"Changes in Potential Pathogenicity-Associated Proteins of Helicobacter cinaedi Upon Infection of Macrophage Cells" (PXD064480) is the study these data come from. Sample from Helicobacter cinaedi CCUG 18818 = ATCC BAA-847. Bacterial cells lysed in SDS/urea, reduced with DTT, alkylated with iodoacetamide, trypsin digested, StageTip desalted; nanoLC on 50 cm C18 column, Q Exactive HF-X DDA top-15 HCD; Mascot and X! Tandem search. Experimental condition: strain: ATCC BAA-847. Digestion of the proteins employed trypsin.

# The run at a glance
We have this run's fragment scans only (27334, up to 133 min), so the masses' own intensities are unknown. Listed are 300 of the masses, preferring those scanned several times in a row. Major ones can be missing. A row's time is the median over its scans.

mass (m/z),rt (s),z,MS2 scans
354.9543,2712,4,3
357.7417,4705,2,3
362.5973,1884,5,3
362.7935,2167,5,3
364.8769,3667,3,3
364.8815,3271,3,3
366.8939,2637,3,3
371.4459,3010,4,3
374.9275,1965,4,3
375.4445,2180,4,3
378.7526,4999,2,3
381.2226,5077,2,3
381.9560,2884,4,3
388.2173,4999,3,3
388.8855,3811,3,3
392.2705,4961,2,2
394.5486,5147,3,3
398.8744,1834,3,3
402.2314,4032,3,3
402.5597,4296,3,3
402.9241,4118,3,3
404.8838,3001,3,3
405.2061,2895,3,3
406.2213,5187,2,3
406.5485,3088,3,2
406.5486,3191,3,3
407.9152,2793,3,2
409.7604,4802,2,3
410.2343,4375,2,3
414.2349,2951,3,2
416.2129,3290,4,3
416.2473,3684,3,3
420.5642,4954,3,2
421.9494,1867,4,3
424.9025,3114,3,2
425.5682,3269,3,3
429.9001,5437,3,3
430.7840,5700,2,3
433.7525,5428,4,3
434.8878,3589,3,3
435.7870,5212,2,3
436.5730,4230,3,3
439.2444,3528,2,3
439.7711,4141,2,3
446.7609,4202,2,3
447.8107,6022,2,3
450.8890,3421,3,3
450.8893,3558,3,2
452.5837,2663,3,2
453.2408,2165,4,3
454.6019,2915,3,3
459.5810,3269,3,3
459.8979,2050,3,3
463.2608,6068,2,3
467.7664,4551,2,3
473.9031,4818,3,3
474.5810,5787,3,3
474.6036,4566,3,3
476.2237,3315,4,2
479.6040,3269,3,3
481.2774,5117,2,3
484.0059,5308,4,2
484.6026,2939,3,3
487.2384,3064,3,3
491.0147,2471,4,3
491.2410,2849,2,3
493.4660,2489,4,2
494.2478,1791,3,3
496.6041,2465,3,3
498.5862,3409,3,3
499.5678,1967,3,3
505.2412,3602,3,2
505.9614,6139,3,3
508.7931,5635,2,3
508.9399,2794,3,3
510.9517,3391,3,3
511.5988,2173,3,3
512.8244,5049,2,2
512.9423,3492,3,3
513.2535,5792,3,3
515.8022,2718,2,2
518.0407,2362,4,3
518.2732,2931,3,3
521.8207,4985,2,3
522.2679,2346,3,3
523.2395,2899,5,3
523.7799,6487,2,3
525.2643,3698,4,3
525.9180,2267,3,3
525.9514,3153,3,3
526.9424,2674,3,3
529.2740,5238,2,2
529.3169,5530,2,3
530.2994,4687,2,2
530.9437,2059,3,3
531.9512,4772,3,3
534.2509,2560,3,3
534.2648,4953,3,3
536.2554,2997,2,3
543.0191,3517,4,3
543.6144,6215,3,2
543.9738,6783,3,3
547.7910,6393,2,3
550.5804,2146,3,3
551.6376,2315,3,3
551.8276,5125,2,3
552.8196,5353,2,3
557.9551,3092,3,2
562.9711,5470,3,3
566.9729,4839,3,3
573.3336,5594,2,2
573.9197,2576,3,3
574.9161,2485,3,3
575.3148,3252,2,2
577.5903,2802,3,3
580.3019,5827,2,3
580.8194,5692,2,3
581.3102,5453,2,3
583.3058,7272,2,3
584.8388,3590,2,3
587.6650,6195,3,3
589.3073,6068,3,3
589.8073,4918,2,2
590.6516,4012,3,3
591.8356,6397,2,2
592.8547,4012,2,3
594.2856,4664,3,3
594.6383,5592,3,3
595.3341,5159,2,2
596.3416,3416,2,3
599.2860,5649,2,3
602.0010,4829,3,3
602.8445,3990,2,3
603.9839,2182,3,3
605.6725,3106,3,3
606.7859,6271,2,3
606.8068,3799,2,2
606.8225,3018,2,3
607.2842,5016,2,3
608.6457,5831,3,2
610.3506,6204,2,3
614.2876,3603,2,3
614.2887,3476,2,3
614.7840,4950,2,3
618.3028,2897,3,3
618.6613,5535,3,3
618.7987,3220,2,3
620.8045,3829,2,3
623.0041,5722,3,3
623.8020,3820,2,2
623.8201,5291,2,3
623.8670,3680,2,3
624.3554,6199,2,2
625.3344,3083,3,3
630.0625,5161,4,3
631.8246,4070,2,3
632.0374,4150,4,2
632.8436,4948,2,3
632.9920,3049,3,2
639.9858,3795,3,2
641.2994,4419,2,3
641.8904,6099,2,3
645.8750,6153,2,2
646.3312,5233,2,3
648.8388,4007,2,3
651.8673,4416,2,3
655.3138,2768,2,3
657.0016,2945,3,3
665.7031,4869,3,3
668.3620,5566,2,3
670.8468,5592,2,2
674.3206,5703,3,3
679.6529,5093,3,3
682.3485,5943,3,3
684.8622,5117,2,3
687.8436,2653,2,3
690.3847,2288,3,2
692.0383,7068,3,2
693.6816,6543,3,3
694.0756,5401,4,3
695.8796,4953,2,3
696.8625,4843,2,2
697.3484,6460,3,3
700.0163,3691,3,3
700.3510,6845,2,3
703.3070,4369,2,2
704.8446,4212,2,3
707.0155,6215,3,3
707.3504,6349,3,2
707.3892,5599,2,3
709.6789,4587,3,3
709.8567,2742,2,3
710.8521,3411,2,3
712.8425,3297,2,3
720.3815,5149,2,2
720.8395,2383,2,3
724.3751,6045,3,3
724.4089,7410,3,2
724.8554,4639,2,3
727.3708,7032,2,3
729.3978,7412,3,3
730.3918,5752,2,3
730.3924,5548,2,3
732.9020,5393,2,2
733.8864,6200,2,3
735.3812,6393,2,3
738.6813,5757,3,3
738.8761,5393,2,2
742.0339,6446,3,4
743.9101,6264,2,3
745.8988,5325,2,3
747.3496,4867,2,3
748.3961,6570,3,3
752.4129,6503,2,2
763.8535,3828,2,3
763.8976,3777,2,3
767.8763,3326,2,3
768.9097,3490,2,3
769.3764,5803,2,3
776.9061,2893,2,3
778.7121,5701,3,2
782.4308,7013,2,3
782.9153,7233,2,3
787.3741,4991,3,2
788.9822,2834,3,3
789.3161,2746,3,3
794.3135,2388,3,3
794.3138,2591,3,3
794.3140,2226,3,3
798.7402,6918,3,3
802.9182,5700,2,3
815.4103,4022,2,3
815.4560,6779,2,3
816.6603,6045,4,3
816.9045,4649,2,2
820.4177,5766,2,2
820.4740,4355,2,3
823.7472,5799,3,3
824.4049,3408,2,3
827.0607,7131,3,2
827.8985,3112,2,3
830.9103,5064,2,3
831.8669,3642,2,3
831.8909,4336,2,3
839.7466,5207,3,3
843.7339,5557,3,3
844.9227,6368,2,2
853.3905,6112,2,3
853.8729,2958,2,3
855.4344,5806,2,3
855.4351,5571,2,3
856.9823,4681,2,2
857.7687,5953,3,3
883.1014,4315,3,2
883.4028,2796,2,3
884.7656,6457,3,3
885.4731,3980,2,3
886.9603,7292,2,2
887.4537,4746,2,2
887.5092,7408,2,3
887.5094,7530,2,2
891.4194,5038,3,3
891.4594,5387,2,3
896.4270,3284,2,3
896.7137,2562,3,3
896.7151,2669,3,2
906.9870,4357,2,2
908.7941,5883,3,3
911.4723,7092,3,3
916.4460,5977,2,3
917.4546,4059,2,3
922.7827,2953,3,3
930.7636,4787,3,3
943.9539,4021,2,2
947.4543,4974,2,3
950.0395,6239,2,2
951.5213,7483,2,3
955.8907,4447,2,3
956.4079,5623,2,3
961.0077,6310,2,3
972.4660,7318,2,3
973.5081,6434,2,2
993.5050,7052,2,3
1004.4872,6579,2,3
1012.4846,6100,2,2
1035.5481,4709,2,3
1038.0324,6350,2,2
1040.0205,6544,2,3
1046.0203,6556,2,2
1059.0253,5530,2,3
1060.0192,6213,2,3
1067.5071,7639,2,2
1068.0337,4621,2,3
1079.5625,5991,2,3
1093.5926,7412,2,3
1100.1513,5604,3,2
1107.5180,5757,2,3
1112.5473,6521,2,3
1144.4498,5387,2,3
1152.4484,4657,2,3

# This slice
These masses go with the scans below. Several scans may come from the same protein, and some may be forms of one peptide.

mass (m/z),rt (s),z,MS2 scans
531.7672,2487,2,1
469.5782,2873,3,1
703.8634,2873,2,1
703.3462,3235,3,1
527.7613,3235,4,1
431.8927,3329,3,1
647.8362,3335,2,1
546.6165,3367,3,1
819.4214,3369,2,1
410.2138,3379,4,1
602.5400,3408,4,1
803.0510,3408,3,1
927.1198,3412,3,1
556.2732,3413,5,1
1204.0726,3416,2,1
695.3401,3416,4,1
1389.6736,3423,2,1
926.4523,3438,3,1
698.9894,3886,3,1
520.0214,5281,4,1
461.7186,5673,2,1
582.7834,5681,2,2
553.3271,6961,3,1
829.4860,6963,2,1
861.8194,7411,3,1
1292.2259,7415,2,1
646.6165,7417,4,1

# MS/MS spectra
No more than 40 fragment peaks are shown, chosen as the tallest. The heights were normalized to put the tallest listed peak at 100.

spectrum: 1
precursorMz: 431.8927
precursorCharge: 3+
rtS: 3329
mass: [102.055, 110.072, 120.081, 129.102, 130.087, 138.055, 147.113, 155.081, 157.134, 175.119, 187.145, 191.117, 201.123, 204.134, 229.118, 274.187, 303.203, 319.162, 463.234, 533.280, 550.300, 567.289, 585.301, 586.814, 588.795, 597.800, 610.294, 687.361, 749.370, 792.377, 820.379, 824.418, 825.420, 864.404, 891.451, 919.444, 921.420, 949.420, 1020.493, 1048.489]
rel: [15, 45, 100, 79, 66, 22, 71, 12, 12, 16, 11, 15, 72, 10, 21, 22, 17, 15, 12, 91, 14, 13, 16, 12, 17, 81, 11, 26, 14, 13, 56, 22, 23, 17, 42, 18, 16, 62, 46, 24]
What each peak is:
- immonium E, 102.06
- immonium F, 120.08
- y1-H2O, 129.10
- y1-NH3, 130.09
- y1, 147.11
- a2, 201.12
- b2, 229.12
- y3, 303.20
- y4, 463.23
- y9^2, 533.28
- y10-H2O^2, 588.80
- y10^2, 597.80
- y7-NH3, 864.40
- a9, 1020.49
- b9, 1048.49
Proposed peptides:
1. VEAIRDFC(+57.02)GVK [very strong]
Source protein: S-adenosylmethionine synthase (metK, A0AAI8QG96)

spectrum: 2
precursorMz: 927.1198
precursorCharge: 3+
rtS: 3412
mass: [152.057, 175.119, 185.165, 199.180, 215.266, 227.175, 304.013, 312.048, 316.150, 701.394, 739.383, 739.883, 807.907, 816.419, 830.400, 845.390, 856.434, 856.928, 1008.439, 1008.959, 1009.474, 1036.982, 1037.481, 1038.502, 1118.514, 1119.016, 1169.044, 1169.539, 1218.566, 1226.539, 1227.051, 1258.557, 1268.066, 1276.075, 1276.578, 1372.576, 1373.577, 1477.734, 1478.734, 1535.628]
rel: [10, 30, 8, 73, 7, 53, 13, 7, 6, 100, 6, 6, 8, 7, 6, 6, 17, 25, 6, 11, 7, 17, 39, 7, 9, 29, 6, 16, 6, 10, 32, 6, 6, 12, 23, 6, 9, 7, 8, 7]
What each peak is:
- y1, 175.12
- a2, 199.18
- b2, 227.18
- VDT internal, 316.15
- y6, 701.39
- y15^2, 739.38
- y15^2 M+1, 739.88
- y16^2, 807.91
- y7, 816.42
- b17^2, 845.39
- y17^2, 856.43
- y21^2, 1036.98
- y21^2 M+1, 1037.48
- y22^2, 1118.51
- y22^2 M+1, 1119.02
- y23^2, 1169.04
- y23^2 M+1, 1169.54
- y24^2, 1226.54
- y24^2 M+1, 1227.05
- y25^2, 1276.08
- y25^2 M+1, 1276.58
- y15, 1477.73
- y15 M+1, 1478.73
Proposed peptides:
1. IIVDTYGGSC(+57.02)PHGGGAFSGKDPSKVDR as its M+2 isotope [strong]
Source protein: S-adenosylmethionine synthase (metK, A0AAI8QG96)

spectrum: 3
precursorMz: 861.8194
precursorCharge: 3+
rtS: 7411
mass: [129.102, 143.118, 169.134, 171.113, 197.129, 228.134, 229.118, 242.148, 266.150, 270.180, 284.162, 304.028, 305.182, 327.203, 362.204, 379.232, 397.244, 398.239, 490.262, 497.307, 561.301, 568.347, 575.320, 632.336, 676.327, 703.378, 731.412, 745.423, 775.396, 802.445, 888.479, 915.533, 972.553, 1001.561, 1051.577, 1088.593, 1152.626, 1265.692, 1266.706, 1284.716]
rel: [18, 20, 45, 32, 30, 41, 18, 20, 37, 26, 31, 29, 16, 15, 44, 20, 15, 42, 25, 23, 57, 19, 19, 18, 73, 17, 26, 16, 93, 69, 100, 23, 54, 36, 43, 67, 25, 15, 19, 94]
What each peak is:
- y1-H2O, 129.10
- a2, 143.12
- PV-CO internal, 169.13
- b2, 171.11
- PV internal, 197.13
- VQ internal, 228.13
- VE internal, 229.12
- AIG internal, 242.15
- PVS-H2O internal, 266.15
- b3, 270.18
- PVS internal, 284.16
- y3, 305.18
- VVQ internal, 327.20
- y4, 362.20
- PVSI internal, 397.24
- b4, 398.24
- y5, 490.26
- b5, 497.31
- y6, 561.30
- b6, 568.35
- y7, 676.33
- b7, 731.41
- y8, 775.40
- b8, 802.45
- y9, 888.48
- b9, 915.53
- b10, 972.55
- y10, 1001.56
- y11, 1088.59
- y13-H2O, 1266.71
- y13, 1284.72
Proposed peptides:
1. AVVQVAYAIGVVEPVSILVDAQGTGK [very strong]
Source protein: S-adenosylmethionine synthase (metK, A0AAI8QG96)

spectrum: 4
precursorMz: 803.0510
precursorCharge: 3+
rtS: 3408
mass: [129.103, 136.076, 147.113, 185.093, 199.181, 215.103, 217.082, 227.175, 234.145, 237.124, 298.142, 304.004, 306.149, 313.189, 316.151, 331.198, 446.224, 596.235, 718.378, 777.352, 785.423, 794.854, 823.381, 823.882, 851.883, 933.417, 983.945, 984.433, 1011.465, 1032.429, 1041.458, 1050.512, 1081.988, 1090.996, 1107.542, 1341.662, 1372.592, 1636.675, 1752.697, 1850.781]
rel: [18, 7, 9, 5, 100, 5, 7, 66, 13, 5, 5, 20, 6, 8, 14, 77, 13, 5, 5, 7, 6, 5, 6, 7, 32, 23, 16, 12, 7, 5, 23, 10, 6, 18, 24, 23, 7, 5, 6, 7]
What each peak is:
- y1-H2O, 129.10
- immonium Y, 136.08
- y1, 147.11
- PS internal, 185.09
- a2, 199.18
- y4-NH3^2, 215.10
- DT internal, 217.08
- b2, 227.18
- y2, 234.15
- VDT-H2O internal, 298.14
- y3-H2O, 313.19
- VDT internal, 316.15
- y3, 331.20
- y4, 446.22
- y7, 718.38
- y16^2, 794.85
- y17^2, 823.38
- y17^2 M+1, 823.88
- y18^2, 851.88
- y19^2, 933.42
- y20^2, 983.95
- y21-H2O^2, 1032.43
- y21^2, 1041.46
- y11, 1050.51
- y22-H2O^2, 1081.99
- y22^2, 1091.00
- y12, 1107.54
- y14, 1341.66
Proposed peptides:
1. IIVDTYGGSC(+57.02)PHGGGAFSGKDPSK [very strong]
Source protein: S-adenosylmethionine synthase (metK, A0AAI8QG96)

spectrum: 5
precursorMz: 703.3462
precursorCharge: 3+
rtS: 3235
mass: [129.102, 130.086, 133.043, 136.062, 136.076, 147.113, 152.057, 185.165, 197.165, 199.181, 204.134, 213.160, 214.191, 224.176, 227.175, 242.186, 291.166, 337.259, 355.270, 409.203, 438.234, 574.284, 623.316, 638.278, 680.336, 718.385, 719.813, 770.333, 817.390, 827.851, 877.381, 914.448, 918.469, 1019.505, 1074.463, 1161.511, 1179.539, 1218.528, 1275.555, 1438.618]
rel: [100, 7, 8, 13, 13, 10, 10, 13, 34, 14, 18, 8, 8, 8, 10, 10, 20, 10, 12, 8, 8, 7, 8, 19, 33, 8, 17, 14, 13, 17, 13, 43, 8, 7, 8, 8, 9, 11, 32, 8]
What each peak is:
- y1-H2O, 129.10
- y1-NH3, 130.09
- immonium C(cam), 133.04
- immonium Y, 136.08
- y1, 147.11
- IV-CO internal, 185.17
- II-CO internal, 199.18
- y2, 204.13
- IV internal, 213.16
- a2, 214.19
- b2-H2O, 224.18
- II internal, 227.18
- b2, 242.19
- y3, 291.17
- b3-H2O, 337.26
- b3, 355.27
- y9^2, 409.20
- y4, 438.23
- y7, 623.32
- y14^2, 638.28
- y8, 680.34
- y15^2, 719.81
- y16^2, 770.33
- y9, 817.39
- y17^2, 827.85
- y18^2, 877.38
- y10, 914.45
- y12, 1161.51
- y13, 1218.53
- y14, 1275.56
- y15, 1438.62
Proposed peptides:
1. KIIVDTYGGSC(+57.02)PHGGGAFSGK [very strong]
Source protein: S-adenosylmethionine synthase (metK, A0AAI8QG96)

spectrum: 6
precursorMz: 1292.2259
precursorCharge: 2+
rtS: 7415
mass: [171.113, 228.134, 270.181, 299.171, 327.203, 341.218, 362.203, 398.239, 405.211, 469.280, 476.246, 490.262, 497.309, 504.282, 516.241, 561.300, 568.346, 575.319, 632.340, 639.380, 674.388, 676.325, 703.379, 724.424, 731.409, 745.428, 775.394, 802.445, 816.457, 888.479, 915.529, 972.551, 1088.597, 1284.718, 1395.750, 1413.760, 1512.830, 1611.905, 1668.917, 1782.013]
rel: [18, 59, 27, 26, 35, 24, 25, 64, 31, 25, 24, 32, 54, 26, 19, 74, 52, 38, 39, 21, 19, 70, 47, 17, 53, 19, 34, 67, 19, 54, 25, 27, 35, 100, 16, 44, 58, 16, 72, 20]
The same neutral mass as scan 3, in a different charge state and at about the same time. Shared peaks include that scan's y4, y5, y6, y7, y8, y9, y11 and y13.
What each peak is:
- b2, 171.11
- VQ internal, 228.13
- b3, 270.18
- QVA internal, 299.17
- VVQ internal, 327.20
- AIGV internal, 341.22
- y4, 362.20
- b4, 398.24
- VAYA internal, 405.21
- y5, 490.26
- b5, 497.31
- y6, 561.30
- b6, 568.35
- y7, 676.33
- b7, 731.41
- y8, 775.39
- b8, 802.45
- y9, 888.48
- b9, 915.53
- b10, 972.55
- y11, 1088.60
- y13, 1284.72
- y14-H2O, 1395.75
- y14, 1413.76
- y15, 1512.83
- y16, 1611.91
- y17, 1668.92
- y18, 1782.01
Proposed peptides:
1. AVVQVAYAIGVVEPVSILVDAQGTGK [very strong]
Source protein: S-adenosylmethionine synthase (metK, A0AAI8QG96)

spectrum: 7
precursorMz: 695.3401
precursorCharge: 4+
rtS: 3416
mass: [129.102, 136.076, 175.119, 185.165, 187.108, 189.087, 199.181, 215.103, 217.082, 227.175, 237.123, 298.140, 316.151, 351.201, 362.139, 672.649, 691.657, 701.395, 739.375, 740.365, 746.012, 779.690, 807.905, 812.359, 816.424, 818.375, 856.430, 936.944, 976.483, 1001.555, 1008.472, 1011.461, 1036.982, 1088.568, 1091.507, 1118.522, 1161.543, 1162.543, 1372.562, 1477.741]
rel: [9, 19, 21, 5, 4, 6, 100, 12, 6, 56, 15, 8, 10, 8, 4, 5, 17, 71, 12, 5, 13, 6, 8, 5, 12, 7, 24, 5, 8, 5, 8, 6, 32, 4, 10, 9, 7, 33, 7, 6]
What each peak is:
- immonium Y, 136.08
- y1, 175.12
- VD-CO internal, 187.11
- DT-CO internal, 189.09
- a2, 199.18
- VD internal, 215.10
- DT internal, 217.08
- b2, 227.18
- VDT-H2O internal, 298.14
- VDT internal, 316.15
- y6^2, 351.20
- y20^3, 672.65
- y21^3, 691.66
- y6, 701.40
- y15^2, 739.38
- y22^3, 746.01
- y23^3, 779.69
- y16^2, 807.91
- y7, 816.42
- y17^2, 856.43
- y20^2, 1008.47
- y21^2, 1036.98
- y10, 1088.57
- y22^2, 1118.52
- y15, 1477.74
Proposed peptides:
1. IIVDTYGGSC(+57.02)PHGGGAFSGKDPSKVDR as its M+1 isotope [very strong]
Source protein: S-adenosylmethionine synthase (metK, A0AAI8QG96)

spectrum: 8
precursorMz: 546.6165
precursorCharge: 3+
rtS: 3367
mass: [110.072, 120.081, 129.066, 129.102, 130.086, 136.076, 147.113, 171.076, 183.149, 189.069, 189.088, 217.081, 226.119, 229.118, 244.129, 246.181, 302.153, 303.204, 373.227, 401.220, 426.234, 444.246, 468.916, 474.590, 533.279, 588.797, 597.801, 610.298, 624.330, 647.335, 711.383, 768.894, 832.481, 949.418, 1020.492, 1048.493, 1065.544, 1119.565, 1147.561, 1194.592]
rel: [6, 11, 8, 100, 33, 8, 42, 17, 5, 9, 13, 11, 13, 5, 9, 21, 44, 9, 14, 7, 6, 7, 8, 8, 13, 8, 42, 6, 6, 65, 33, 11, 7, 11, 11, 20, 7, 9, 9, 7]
Relative to scan 1, the neutral mass is about 344.17 Da heavier. Shared peaks include scan 1's y1, y3, y9^2 and y10^2.
What each peak is:
- immonium F, 120.08
- y1-H2O, 129.10
- y1-NH3, 130.09
- y1, 147.11
- a2, 189.09
- b2, 217.08
- VE internal, 229.12
- DK internal, 244.13
- y2, 246.18
- y3, 303.20
- b4-H2O, 426.23
- b4, 444.25
- y12^3, 474.59
- y9^2, 533.28
- y10-H2O^2, 588.80
- y10^2, 597.80
- y5, 610.30
- y11^2, 647.34
- y12^2, 711.38
- y13^2, 768.89
- y9, 1065.54
- y10, 1194.59
Proposed peptides:
1. TDKVEAIRDFC(+57.02)GVK [very strong]
Source protein: S-adenosylmethionine synthase (metK, A0AAI8QG96)

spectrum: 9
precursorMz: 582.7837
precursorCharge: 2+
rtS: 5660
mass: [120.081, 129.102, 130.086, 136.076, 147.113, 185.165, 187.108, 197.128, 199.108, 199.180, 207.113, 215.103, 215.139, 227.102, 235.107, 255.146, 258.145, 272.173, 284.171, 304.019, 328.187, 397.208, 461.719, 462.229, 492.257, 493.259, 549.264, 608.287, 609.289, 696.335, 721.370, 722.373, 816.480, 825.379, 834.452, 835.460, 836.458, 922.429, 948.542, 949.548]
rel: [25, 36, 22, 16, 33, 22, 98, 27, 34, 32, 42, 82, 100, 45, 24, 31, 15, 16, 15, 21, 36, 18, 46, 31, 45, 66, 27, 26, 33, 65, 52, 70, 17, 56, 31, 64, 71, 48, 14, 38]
What each peak is:
- immonium F, 120.08
- y1-H2O, 129.10
- y1-NH3, 130.09
- y1, 147.11
- a2, 215.14
- y2-H2O, 258.15
- y7^2, 461.72
- y4, 549.26
- y5, 696.34
- y6, 825.38
- y7, 922.43
Proposed peptides:
1. ELPEFSWEK [very strong]
Source protein: S-adenosylmethionine synthase (metK, A0AAI8QG96)

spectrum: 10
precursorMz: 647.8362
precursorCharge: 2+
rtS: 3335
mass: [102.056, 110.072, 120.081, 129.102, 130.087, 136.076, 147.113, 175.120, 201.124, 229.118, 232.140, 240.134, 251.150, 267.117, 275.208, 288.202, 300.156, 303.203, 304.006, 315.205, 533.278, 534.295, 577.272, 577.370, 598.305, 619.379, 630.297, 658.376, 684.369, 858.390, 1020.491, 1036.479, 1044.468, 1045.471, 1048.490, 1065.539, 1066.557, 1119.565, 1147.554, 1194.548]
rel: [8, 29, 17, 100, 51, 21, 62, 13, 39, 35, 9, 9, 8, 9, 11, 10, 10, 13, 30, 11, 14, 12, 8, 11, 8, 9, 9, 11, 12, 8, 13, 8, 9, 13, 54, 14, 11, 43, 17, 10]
What each peak is:
- immonium E, 102.06
- immonium F, 120.08
- y1-H2O, 129.10
- y1-NH3, 130.09
- y1, 147.11
- a2, 201.12
- b2, 229.12
- b3, 300.16
- y3, 303.20
- y9^2, 533.28
- b6, 684.37
- a9, 1020.49
- b9, 1048.49
- y9, 1065.54
- a10, 1119.57
- b10, 1147.55
Proposed peptides:
1. VEAIRDFC(+57.02)GVK as its M+1 isotope [very strong]
Source protein: S-adenosylmethionine synthase (metK, A0AAI8QG96)

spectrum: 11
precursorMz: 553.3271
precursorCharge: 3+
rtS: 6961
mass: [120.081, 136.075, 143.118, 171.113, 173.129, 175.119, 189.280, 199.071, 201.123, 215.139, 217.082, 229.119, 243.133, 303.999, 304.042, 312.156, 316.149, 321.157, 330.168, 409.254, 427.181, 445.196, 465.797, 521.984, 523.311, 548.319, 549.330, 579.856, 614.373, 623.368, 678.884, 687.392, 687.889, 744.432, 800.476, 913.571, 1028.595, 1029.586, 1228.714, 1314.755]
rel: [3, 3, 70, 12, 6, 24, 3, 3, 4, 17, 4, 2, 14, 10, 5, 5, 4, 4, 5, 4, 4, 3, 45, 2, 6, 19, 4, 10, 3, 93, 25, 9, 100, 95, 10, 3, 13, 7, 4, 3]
What each peak is:
- immonium Y, 136.08
- a2, 143.12
- b2, 171.11
- SL-CO internal, 173.13
- y1, 175.12
- ES-H2O internal, 199.07
- SL internal, 201.12
- IE-CO internal, 215.14
- ES internal, 217.08
- LD internal, 229.12
- IE internal, 243.13
- IES-H2O internal, 312.16
- SLD internal, 316.15
- y2-NH3, 321.16
- IES internal, 330.17
- y6^2, 409.25
- y7^2, 465.80
- y8^2, 523.31
- y4, 548.32
- y9^2, 579.86
- y10^2, 623.37
- y11-H2O^2, 678.88
- y5-NH3, 687.39
- y11^2, 687.89
- y12^2, 744.43
- y6-NH3, 800.48
- y8-NH3, 1028.60
- y10-NH3, 1228.71
Proposed peptides:
1. GIIESLDLLRPIYR [very strong]
Source protein: S-adenosylmethionine synthase (metK, A0AAI8QG96)

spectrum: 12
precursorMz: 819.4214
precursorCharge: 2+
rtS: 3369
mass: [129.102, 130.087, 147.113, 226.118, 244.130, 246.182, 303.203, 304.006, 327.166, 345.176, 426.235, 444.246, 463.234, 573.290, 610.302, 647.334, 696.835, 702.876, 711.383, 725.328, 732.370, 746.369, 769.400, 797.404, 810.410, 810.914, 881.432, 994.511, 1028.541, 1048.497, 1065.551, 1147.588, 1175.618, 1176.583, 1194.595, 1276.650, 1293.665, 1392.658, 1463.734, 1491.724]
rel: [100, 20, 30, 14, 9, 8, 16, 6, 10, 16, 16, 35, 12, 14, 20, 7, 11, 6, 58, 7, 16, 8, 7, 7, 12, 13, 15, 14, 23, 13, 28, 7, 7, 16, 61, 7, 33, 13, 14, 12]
The same neutral mass as scan 8, in a different charge state and at about the same time. Shared peaks include scan 8's y1, y2, y3, y5, y9, y10, y11^2 and y12^2.
What each peak is:
- y1-H2O, 129.10
- y1-NH3, 130.09
- y1, 147.11
- DK internal, 244.13
- y2, 246.18
- y3, 303.20
- b3-H2O, 327.17
- b3, 345.18
- b4-H2O, 426.24
- b4, 444.25
- y4, 463.23
- b5, 573.29
- y5, 610.30
- y11^2, 647.33
- b12^2, 696.84
- y12-NH3^2, 702.88
- y12^2, 711.38
- y6, 725.33
- b13^2, 746.37
- prec-H2O^2, 810.41
- prec-NH3^2, 810.91
- y7, 881.43
- y8, 994.51
- b9, 1028.54
- y9, 1065.55
- b10, 1175.62
- y10-H2O, 1176.58
- y10, 1194.60
- y11-NH3, 1276.65
- y11, 1293.67
- b12, 1392.66
- a13, 1463.73
- b13, 1491.72
Proposed peptides:
1. TDKVEAIRDFC(+57.02)GVK [very strong]
Source protein: S-adenosylmethionine synthase (metK, A0AAI8QG96)

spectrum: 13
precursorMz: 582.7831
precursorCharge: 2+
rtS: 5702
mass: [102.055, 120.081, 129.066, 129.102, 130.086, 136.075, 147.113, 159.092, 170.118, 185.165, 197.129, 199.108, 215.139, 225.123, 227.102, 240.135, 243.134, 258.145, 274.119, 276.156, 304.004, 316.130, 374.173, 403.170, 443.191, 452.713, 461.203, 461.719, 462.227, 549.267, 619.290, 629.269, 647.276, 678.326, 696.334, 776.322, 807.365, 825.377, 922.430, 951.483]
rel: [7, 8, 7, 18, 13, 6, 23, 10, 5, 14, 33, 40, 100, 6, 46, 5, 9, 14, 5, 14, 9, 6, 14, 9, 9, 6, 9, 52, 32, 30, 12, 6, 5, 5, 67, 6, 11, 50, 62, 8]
The same precursor as scan 9. Shared peaks include that scan's y1, y4, y5, y6, y7 and y7^2.
What each peak is:
- a1, 102.06
- immonium F, 120.08
- y1-H2O, 129.10
- y1-NH3, 130.09
- y1, 147.11
- immonium W, 159.09
- PE-CO internal, 199.11
- a2, 215.14
- b2-H2O, 225.12
- PE internal, 227.10
- b2, 243.13
- y2-H2O, 258.15
- SW internal, 274.12
- y2, 276.16
- WE internal, 316.13
- PEF internal, 374.17
- y7-H2O^2, 452.71
- PEFS internal, 461.20
- y7^2, 461.72
- y4, 549.27
- y5-H2O, 678.33
- y5, 696.33
- PEFSWE internal, 776.32
- y6-H2O, 807.37
- y6, 825.38
- y7, 922.43
Proposed peptides:
1. ELPEFSWEK [very strong]
Source protein: S-adenosylmethionine synthase (metK, A0AAI8QG96)

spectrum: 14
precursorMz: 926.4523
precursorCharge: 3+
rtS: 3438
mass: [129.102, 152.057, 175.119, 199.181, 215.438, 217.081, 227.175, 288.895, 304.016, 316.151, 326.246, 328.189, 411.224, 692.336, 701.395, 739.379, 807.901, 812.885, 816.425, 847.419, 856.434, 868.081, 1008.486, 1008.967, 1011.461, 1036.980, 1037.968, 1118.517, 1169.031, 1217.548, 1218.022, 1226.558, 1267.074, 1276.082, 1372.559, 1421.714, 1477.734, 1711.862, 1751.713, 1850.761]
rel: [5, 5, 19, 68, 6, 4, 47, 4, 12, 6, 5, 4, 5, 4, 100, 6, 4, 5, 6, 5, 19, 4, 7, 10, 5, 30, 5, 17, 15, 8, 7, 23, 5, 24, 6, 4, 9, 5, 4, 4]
Relative to scan 4, this peptide measures about 370.20 Da heavier. Recurring here: that scan's b2. Shifted by that mass, divided by the ion's charge: that scan's y3 to 701.40 (y6 here), y4 to 816.43 (y7 here), y12 to 1477.73 (y15 here), y14 to 1711.86 (y17 here), y17^2 to 1008.49 (y20^2 here).
What each peak is:
- y1, 175.12
- a2, 199.18
- DT internal, 217.08
- b2, 227.18
- VDT internal, 316.15
- b3, 326.25
- IVD internal, 328.19
- y6, 701.40
- y15^2, 739.38
- y16^2, 807.90
- y7, 816.43
- y17-H2O^2, 847.42
- y17^2, 856.43
- y20^2, 1008.49
- y21^2, 1036.98
- y22^2, 1118.52
- y23^2, 1169.03
- y24-H2O^2, 1217.55
- y24-NH3^2, 1218.02
- y24^2, 1226.56
- y25-H2O^2, 1267.07
- y25^2, 1276.08
- y15, 1477.73
- y17, 1711.86
Proposed peptides:
1. IIVDTYGGSC(+57.02)PHGGGAFSGKDPSKVDR [strong]
Source protein: S-adenosylmethionine synthase (metK, A0AAI8QG96)

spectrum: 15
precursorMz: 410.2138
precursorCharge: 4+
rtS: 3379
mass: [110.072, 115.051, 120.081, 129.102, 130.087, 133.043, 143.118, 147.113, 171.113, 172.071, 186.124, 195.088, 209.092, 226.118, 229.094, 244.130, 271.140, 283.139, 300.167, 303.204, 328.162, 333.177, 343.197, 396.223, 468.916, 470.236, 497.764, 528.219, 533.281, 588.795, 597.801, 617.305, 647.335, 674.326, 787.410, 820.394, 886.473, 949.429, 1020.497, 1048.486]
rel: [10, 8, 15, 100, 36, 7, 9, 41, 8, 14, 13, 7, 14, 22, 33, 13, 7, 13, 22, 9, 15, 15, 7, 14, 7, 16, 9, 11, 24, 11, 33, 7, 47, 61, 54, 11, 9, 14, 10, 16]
Same neutral mass as scan 8, at another charge and at about the same time. The peaks in common include scan 8's y1, y3, y9^2, y10^2 and y11^2.
What each peak is:
- immonium F, 120.08
- y1-H2O, 129.10
- y1-NH3, 130.09
- immonium C(cam), 133.04
- y1, 147.11
- y3, 303.20
- DKV internal, 343.20
- y8^2, 497.76
- y9^2, 533.28
- y10-H2O^2, 588.80
- y10^2, 597.80
- y11^2, 647.34
Proposed peptides:
1. TDKVEAIRDFC(+57.02)GVK [strong]
Source protein: S-adenosylmethionine synthase (metK, A0AAI8QG96)
Another precursor seems to contribute: LGGNVLGFHGEK (3+), giving b2 171.11, y3 333.18, y4 470.24, y5 617.31, y6 674.33, y7 787.41

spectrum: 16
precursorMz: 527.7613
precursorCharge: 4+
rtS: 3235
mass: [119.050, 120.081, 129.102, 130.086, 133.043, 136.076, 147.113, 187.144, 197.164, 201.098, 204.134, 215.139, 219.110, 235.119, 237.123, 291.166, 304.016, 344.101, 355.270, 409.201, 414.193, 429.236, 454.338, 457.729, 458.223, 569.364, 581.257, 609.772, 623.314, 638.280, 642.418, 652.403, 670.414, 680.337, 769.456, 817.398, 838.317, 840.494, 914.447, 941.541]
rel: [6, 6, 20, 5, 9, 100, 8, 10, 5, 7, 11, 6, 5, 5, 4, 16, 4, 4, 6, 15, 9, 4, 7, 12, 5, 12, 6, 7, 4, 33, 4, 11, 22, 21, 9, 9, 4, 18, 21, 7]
The same neutral mass as scan 5, at another charge and at about the same time. Recurring here: that scan's y2, y3, y7, y8, y9, y9^2, y10 and y14^2.
What each peak is:
- immonium F, 120.08
- y1-H2O, 129.10
- y1-NH3, 130.09
- immonium C(cam), 133.04
- immonium Y, 136.08
- y1, 147.11
- y2, 204.13
- PH internal, 235.12
- y3, 291.17
- b3, 355.27
- y9^2, 409.20
- IVDT internal, 429.24
- b4, 454.34
- y10^2, 457.73
- b5, 569.36
- y12^2, 581.26
- y13^2, 609.77
- y7, 623.31
- y14^2, 638.28
- a6, 642.42
- b6-H2O, 652.40
- b6, 670.41
- y8, 680.34
- y9, 817.40
- y10, 914.45
Proposed peptides:
1. KIIVDTYGGSC(+57.02)PHGGGAFSGK [very strong]
Source protein: S-adenosylmethionine synthase (metK, A0AAI8QG96)

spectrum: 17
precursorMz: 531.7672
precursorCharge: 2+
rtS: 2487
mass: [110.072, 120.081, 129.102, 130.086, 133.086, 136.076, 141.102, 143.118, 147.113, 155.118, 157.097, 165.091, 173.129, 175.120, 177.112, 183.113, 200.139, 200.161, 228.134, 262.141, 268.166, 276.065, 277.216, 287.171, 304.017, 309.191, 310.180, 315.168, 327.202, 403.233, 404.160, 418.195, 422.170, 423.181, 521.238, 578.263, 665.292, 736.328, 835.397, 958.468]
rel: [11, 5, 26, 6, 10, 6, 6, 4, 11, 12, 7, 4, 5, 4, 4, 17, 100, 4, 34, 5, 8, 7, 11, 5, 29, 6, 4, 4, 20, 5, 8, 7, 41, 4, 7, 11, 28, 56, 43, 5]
What each peak is:
- y1-H2O, 129.10
- y1-NH3, 130.09
- y1, 147.11
- GV internal, 157.10
- a2, 200.14
- b2, 228.13
- y2, 262.14
- C(+57.02)D internal, 276.07
- b3-H2O, 309.19
- b3-NH3, 310.18
- VASG internal, 315.17
- b3, 327.20
- y3-H2O, 404.16
- y3, 422.17
- y4, 521.24
- y5, 578.26
- y6, 665.29
- y7, 736.33
- y8, 835.40
Proposed peptides:
1. NLVASGVC(+57.02)DK [very strong]
Source protein: S-adenosylmethionine synthase (metK, A0AAI8QG96)

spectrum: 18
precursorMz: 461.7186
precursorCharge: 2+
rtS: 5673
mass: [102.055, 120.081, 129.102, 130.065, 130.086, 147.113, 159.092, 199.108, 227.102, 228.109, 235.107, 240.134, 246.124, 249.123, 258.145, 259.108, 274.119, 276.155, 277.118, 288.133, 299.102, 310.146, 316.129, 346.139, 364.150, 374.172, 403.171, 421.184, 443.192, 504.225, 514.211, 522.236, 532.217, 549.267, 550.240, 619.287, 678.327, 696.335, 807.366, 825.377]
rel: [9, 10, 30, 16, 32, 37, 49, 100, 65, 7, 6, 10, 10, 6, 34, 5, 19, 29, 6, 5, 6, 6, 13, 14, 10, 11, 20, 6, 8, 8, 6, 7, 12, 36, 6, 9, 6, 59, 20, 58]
Against scan 13, the neutral mass is about 242.13 Da lighter. Recurring here: scan 13's y1, y2, y4, y5 and y6.
What each peak is:
- immonium E, 102.06
- immonium F, 120.08
- y1-H2O, 129.10
- y1-NH3, 130.09
- y1, 147.11
- immonium W, 159.09
- a2, 199.11
- b2, 227.10
- FS internal, 235.11
- SW-CO internal, 246.12
- EF-CO internal, 249.12
- y2-H2O, 258.15
- EF-H2O internal, 259.11
- SW internal, 274.12
- y2, 276.16
- EF internal, 277.12
- WE-CO internal, 288.13
- WE internal, 316.13
- EFS-H2O internal, 346.14
- EFS internal, 364.15
- b3, 374.17
- FSW internal, 421.18
- b4-H2O, 443.19
- y4, 549.27
- y5-H2O, 678.33
- y5, 696.34
- y6-H2O, 807.37
- y6, 825.38
Proposed peptides:
1. PEFSWEK [very strong]
Source protein: S-adenosylmethionine synthase (metK, A0AAI8QG96)

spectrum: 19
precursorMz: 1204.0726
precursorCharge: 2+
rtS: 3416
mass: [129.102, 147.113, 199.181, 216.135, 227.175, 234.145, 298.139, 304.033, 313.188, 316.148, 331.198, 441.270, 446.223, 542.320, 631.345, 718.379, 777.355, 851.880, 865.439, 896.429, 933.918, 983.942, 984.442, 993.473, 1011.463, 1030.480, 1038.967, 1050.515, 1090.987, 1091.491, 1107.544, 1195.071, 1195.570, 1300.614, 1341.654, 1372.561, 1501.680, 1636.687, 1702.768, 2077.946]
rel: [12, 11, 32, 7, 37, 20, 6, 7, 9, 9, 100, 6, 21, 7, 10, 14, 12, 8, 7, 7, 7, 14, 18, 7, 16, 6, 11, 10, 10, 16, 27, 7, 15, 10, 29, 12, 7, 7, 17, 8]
The same neutral mass as scan 4, in a different charge state and at about the same time. The peaks in common include that scan's y4, y7, y11, y12, y14, y18^2, y20^2 and y22^2.
What each peak is:
- y1-H2O, 129.10
- y1, 147.11
- a2, 199.18
- y2-H2O, 216.14
- b2, 227.18
- y2, 234.15
- VDT-H2O internal, 298.14
- y3-H2O, 313.19
- VDT internal, 316.15
- y3, 331.20
- b4, 441.27
- y4, 446.22
- b5, 542.32
- y6, 631.35
- y7, 718.38
- y18^2, 851.88
- y8, 865.44
- y20^2, 983.94
- y20^2 M+1, 984.44
- b21-NH3^2, 1030.48
- b21^2, 1038.97
- y11, 1050.52
- y22^2, 1090.99
- y22^2 M+1, 1091.49
- y12, 1107.54
- prec-H2O^2, 1195.07
- prec-NH3^2, 1195.57
- b12, 1300.61
- y14, 1341.65
- y15, 1501.68
- y18, 1702.77
Proposed peptides:
1. IIVDTYGGSC(+57.02)PHGGGAFSGKDPSK [very strong]
Source protein: S-adenosylmethionine synthase (metK, A0AAI8QG96)

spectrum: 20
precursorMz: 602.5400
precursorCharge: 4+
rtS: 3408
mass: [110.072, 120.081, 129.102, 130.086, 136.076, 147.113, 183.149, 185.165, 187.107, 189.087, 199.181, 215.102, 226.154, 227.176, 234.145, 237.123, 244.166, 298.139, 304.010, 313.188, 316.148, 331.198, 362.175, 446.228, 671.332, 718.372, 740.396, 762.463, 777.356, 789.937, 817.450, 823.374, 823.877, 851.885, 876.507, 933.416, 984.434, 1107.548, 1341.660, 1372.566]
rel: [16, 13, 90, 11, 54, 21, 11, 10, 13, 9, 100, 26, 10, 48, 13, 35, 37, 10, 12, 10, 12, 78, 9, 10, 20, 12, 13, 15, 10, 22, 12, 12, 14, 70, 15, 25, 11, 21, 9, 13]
The same neutral mass as scan 19, at another charge and at about the same time. The peaks in common include scan 19's y1, y2, y3, y4, y7, y12, y14 and y18^2.
What each peak is:
- immonium H, 110.07
- immonium F, 120.08
- y1-H2O, 129.10
- y1-NH3, 130.09
- immonium Y, 136.08
- y1, 147.11
- a2, 199.18
- y4-NH3^2, 215.10
- b2, 227.18
- y2, 234.15
- VDT-H2O internal, 298.14
- y3-H2O, 313.19
- VDT internal, 316.15
- y3, 331.20
- y4, 446.23
- y14^2, 671.33
- y7, 718.37
- y17^2, 823.37
- y17^2 M+1, 823.88
- y18^2, 851.89
- y19^2, 933.42
- y12, 1107.55
- y14, 1341.66
Proposed peptides:
1. IIVDTYGGSC(+57.02)PHGGGAFSGKDPSK [strong]
Source protein: S-adenosylmethionine synthase (metK, A0AAI8QG96)

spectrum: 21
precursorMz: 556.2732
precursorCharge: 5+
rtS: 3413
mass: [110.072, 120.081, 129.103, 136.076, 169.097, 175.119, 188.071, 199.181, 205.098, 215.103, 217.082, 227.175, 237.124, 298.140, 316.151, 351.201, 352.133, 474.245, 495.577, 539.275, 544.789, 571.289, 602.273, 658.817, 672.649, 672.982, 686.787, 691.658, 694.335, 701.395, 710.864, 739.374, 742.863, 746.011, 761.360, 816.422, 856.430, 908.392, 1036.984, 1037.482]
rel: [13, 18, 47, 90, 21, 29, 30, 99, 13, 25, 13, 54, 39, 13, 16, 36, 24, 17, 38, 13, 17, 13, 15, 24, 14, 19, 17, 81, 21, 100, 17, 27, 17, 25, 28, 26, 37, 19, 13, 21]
The same neutral mass as scan 14, at another charge and at about the same time. The peaks in common include scan 14's b2, y1, y6, y7, y15^2, y17^2 and y21^2.
What each peak is:
- immonium H, 110.07
- immonium F, 120.08
- immonium Y, 136.08
- y1, 175.12
- a2, 199.18
- VD internal, 215.10
- DT internal, 217.08
- b2, 227.18
- VDT-H2O internal, 298.14
- VDT internal, 316.15
- y6^2, 351.20
- y14^3, 474.25
- y10^2, 544.79
- y17^3, 571.29
- y20^3, 672.65
- y20^3 M+1, 672.98
- y21^3, 691.66
- y6, 701.40
- y14^2, 710.86
- y15^2, 739.37
- y22^3, 746.01
- y7, 816.42
- y17^2, 856.43
- y21^2, 1036.98
- y21^2 M+1, 1037.48
Proposed peptides:
1. IIVDTYGGSC(+57.02)PHGGGAFSGKDPSKVDR [strong]
Source protein: S-adenosylmethionine synthase (metK, A0AAI8QG96)

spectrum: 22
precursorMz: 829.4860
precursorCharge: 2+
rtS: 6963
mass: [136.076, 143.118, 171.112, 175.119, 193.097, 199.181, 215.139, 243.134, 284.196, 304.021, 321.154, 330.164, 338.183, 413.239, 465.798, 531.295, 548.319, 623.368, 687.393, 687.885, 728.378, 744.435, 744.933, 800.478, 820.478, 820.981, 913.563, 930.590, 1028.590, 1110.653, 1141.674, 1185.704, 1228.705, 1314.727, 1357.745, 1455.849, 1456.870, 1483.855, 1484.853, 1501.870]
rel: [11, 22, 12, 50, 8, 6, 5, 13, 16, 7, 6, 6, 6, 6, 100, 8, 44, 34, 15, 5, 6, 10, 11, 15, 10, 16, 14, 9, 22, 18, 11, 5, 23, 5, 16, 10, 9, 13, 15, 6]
The same neutral mass as scan 11, at another charge and at about the same time. Shared peaks include that scan's b2, y1, y4, y7^2, y10^2, y11^2 and y12^2.
What each peak is:
- immonium Y, 136.08
- a2, 143.12
- b2, 171.11
- y1, 175.12
- IE-CO internal, 215.14
- IE internal, 243.13
- b3, 284.20
- y2-NH3, 321.15
- IES internal, 330.16
- y2, 338.18
- b4, 413.24
- y7^2, 465.80
- y4-NH3, 531.30
- y4, 548.32
- y10^2, 623.37
- y5-NH3, 687.39
- y11^2, 687.89
- b7, 728.38
- y12^2, 744.44
- y12^2 M+1, 744.93
- y6-NH3, 800.48
- prec-H2O^2, 820.48
- prec-NH3^2, 820.98
- y7-NH3, 913.56
- y7, 930.59
- y8-NH3, 1028.59
- b10, 1110.65
- y9-NH3, 1141.67
- y10-NH3, 1228.71
- y11-NH3, 1357.75
- a13, 1455.85
- b13, 1483.86
- b13 M+1, 1484.85
Proposed peptides:
1. GIIESLDLLRPIYR [very strong]
Source protein: S-adenosylmethionine synthase (metK, A0AAI8QG96)

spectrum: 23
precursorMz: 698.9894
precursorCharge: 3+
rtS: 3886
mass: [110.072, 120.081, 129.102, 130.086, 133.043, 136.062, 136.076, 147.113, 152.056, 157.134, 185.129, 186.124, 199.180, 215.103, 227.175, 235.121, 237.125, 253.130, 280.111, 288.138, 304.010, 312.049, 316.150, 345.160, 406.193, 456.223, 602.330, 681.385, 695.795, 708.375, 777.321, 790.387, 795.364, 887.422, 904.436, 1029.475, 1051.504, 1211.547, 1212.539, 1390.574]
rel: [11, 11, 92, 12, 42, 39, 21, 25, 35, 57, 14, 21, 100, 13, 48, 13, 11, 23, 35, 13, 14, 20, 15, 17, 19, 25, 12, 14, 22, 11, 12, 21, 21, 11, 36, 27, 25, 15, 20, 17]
Compared with scan 19, this peptide measures about 312.18 Da lighter. The peaks in common include that scan's b2. Shifted by that mass, divided by the ion's charge: scan 19's y7 to 406.19 (y4 here), y12 to 795.36 (y9 here), y14 to 1029.48 (y11 here), y18 to 1390.57 (y15 here), y18^2 to 695.80 (y15^2 here).
What each peak is:
- immonium H, 110.07
- immonium F, 120.08
- immonium C(cam), 133.04
- immonium Y, 136.08
- a2, 199.18
- b2, 227.18
- VDT internal, 316.15
- y4, 406.19
- y15^2, 695.80
- y16^2, 777.32
- y9, 795.36
- y11, 1029.48
- y15, 1390.57
Proposed peptides:
1. IIVDTYGGSC(+57.02)PHGGGAFSGKD [strong]
Source protein: S-adenosylmethionine synthase (metK, A0AAI8QG96)

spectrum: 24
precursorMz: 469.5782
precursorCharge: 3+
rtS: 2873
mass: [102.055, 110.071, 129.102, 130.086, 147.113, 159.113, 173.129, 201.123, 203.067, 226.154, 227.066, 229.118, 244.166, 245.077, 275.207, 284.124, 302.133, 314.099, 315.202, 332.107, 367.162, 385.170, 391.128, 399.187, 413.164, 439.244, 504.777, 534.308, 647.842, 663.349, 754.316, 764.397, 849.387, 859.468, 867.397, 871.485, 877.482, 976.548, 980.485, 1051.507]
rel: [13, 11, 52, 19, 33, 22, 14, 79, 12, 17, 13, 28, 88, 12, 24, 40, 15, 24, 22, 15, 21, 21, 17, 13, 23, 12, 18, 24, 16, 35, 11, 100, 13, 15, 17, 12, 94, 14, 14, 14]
What each peak is:
- immonium E, 102.06
- y1-H2O, 129.10
- y1-NH3, 130.09
- y1, 147.11
- a2, 201.12
- DS internal, 203.07
- ED-H2O internal, 227.07
- b2, 229.12
- ED internal, 245.08
- y2, 275.21
- DSV-H2O internal, 284.12
- DSV internal, 302.13
- EDS-H2O internal, 314.10
- EDS internal, 332.11
- TEC(+57.02) internal, 391.13
- b4-H2O, 413.16
- y7^2, 439.24
- y4, 534.31
- y5, 663.35
- y6, 764.40
- y7-H2O, 859.47
- y7, 877.48
- y8, 976.55
Proposed peptides:
1. VEDSVLTEC(+57.02)VKK [very strong]
Source protein: S-adenosylmethionine synthase (metK, A0AAI8QG96)
Another precursor seems to contribute: ISAGAHDNTLLAPK (3+), giving y2 244.17, y3 315.20, b9 867.40, y8 871.49, b10 980.49

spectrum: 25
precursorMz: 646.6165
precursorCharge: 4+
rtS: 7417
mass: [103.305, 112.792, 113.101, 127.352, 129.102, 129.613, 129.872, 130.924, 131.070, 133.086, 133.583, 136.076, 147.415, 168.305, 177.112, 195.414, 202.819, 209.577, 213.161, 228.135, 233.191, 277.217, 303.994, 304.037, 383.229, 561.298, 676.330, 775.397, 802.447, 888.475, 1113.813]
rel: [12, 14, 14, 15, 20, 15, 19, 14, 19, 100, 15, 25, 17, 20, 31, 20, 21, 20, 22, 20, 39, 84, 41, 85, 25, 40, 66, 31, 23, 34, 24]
Same neutral mass as scan 6, at another charge and at about the same time. Recurring here: scan 6's b8, y6, y7, y8 and y9.
What each peak is:
- y1-H2O, 129.10
- immonium Y, 136.08
- y6, 561.30
- y7, 676.33
- y8, 775.40
- b8, 802.45
- y9, 888.48
Proposed peptides:
1. AVVQVAYAIGVVEPVSILVDAQGTGK [weak]
Source protein: S-adenosylmethionine synthase (metK, A0AAI8QG96), if the peptide is right

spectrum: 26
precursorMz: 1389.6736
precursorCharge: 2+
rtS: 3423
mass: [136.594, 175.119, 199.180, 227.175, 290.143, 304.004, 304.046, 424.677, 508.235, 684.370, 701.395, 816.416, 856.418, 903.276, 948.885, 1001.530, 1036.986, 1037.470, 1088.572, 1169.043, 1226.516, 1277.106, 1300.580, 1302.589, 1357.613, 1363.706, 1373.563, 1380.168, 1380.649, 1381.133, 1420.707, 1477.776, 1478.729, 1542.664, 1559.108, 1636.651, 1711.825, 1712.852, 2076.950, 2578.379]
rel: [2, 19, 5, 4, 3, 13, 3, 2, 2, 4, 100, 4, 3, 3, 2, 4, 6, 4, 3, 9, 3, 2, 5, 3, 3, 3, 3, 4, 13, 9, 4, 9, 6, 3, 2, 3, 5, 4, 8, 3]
What each peak is:
- y1, 175.12
- a2, 199.18
- b2, 227.18
- y2, 290.14
- y6-NH3, 684.37
- y6, 701.40
- y7, 816.42
- y17^2, 856.42
- y9, 1001.53
- y21^2, 1036.99
- y10, 1088.57
- y23^2, 1169.04
- b12, 1300.58
- b13, 1357.61
- y13, 1363.71
- prec-H2O^2, 1380.17
- prec-NH3^2, 1380.65
- y14, 1420.71
- y17, 1711.83
- b21, 2076.95
Proposed peptides:
1. IIVDTYGGSC(+57.02)PHGGGAFSGKDPSKVDR as its M+1 isotope [very strong]
Source protein: S-adenosylmethionine synthase (metK, A0AAI8QG96)

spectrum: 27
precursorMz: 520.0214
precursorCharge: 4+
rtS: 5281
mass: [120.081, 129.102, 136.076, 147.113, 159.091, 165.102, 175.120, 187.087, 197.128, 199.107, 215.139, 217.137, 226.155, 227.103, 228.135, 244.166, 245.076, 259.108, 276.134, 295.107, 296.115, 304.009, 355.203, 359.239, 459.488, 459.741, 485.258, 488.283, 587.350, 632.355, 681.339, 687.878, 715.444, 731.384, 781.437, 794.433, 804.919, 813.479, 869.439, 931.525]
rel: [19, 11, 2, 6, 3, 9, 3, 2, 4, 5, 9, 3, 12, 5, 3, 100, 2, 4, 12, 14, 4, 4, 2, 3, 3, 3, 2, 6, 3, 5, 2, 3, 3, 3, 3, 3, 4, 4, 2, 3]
What each peak is:
- immonium F, 120.08
- immonium W, 159.09
- y1, 175.12
- a2, 215.14
- y3, 359.24
- y15^4, 459.49
- y15^4 M+1, 459.74
- y4, 488.28
- y5, 587.35
- y11^2, 687.88
- y6, 715.44
- y12^2, 731.38
- y13^2, 804.92
- y14^2, 869.44
- y8, 931.53
Proposed peptides:
1. ELPEFSWEKTDKVEAIR [very strong]
Source protein: S-adenosylmethionine synthase (metK, A0AAI8QG96)

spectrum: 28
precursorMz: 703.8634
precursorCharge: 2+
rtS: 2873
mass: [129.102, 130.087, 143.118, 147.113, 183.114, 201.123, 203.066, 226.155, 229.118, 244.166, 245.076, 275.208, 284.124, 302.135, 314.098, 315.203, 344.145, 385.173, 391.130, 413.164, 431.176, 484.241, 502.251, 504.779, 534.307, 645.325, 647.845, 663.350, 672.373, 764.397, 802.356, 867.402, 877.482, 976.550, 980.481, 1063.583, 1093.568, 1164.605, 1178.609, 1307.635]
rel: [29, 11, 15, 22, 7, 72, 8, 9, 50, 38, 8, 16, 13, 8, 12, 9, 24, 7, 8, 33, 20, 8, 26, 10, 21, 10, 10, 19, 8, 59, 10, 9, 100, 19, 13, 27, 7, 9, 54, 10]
The same neutral mass as scan 24, at another charge and at about the same time. Recurring here: scan 24's b2, y1, y2, y4, y5, y6, y7 and y8.
What each peak is:
- y1-H2O, 129.10
- y1-NH3, 130.09
- y1, 147.11
- a2, 201.12
- DS internal, 203.07
- b2, 229.12
- ED internal, 245.08
- y2, 275.21
- DSV-H2O internal, 284.12
- DSV internal, 302.14
- b3, 344.15
- TEC(+57.02) internal, 391.13
- b4-H2O, 413.16
- b4, 431.18
- y4, 534.31
- y11-H2O^2, 645.33
- y5, 663.35
- y6, 764.40
- y7, 877.48
- y8, 976.55
- y9, 1063.58
- y10, 1178.61
Proposed peptides:
1. VEDSVLTEC(+57.02)VKK [very strong]
Source protein: S-adenosylmethionine synthase (metK, A0AAI8QG96)
Another precursor seems to contribute: ISAGAHDNTLLAPK (2+), giving y2 244.17, y3 315.20, b10 980.48, b11 1093.57, b12 1164.61

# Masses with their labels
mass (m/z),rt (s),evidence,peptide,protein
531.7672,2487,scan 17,NLVASGVC(+57.02)DK,metK
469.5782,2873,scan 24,VEDSVLTEC(+57.02)VKK,metK
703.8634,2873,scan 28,VEDSVLTEC(+57.02)VKK,metK
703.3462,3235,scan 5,KIIVDTYGGSC(+57.02)PHGGGAFSGK,metK
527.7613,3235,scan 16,KIIVDTYGGSC(+57.02)PHGGGAFSGK,metK
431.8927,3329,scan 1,VEAIRDFC(+57.02)GVK,metK
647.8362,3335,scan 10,VEAIRDFC(+57.02)GVK as its M+1 isotope,metK
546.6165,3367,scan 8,TDKVEAIRDFC(+57.02)GVK,metK
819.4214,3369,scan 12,TDKVEAIRDFC(+57.02)GVK,metK
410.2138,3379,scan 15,TDKVEAIRDFC(+57.02)GVK,metK
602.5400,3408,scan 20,IIVDTYGGSC(+57.02)PHGGGAFSGKDPSK,metK
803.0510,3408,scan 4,IIVDTYGGSC(+57.02)PHGGGAFSGKDPSK,metK
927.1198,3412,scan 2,IIVDTYGGSC(+57.02)PHGGGAFSGKDPSKVDR as its M+2 isotope,metK
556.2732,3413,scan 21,IIVDTYGGSC(+57.02)PHGGGAFSGKDPSKVDR,metK
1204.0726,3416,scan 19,IIVDTYGGSC(+57.02)PHGGGAFSGKDPSK,metK
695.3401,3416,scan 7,IIVDTYGGSC(+57.02)PHGGGAFSGKDPSKVDR as its M+1 isotope,metK
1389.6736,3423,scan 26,IIVDTYGGSC(+57.02)PHGGGAFSGKDPSKVDR as its M+1 isotope,metK
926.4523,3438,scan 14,IIVDTYGGSC(+57.02)PHGGGAFSGKDPSKVDR,metK
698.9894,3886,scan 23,IIVDTYGGSC(+57.02)PHGGGAFSGKD,metK
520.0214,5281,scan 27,ELPEFSWEKTDKVEAIR,metK
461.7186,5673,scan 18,PEFSWEK,metK
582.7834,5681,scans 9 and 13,ELPEFSWEK,metK
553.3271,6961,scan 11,GIIESLDLLRPIYR,metK
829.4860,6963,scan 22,GIIESLDLLRPIYR,metK
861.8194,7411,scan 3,AVVQVAYAIGVVEPVSILVDAQGTGK,metK
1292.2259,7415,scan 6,AVVQVAYAIGVVEPVSILVDAQGTGK,metK
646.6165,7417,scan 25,AVVQVAYAIGVVEPVSILVDAQGTGK (uncertain),"metK, if the peptide is right"

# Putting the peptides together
- Scans 1, 2, 3, 4, 5, 6, 7, 8, 9, 10, 11, 12, 13, 14, 15, 16, 17, 18, 19, 20, 21, 22, 23, 24, 26, 27 and 28: 13 peptides of S-adenosylmethionine synthase (metK, A0AAI8QG96). These scans cover residues 246-273, 285-332, 340-353 and 364-386 of its 386 residues. Scan 25 may belong here too.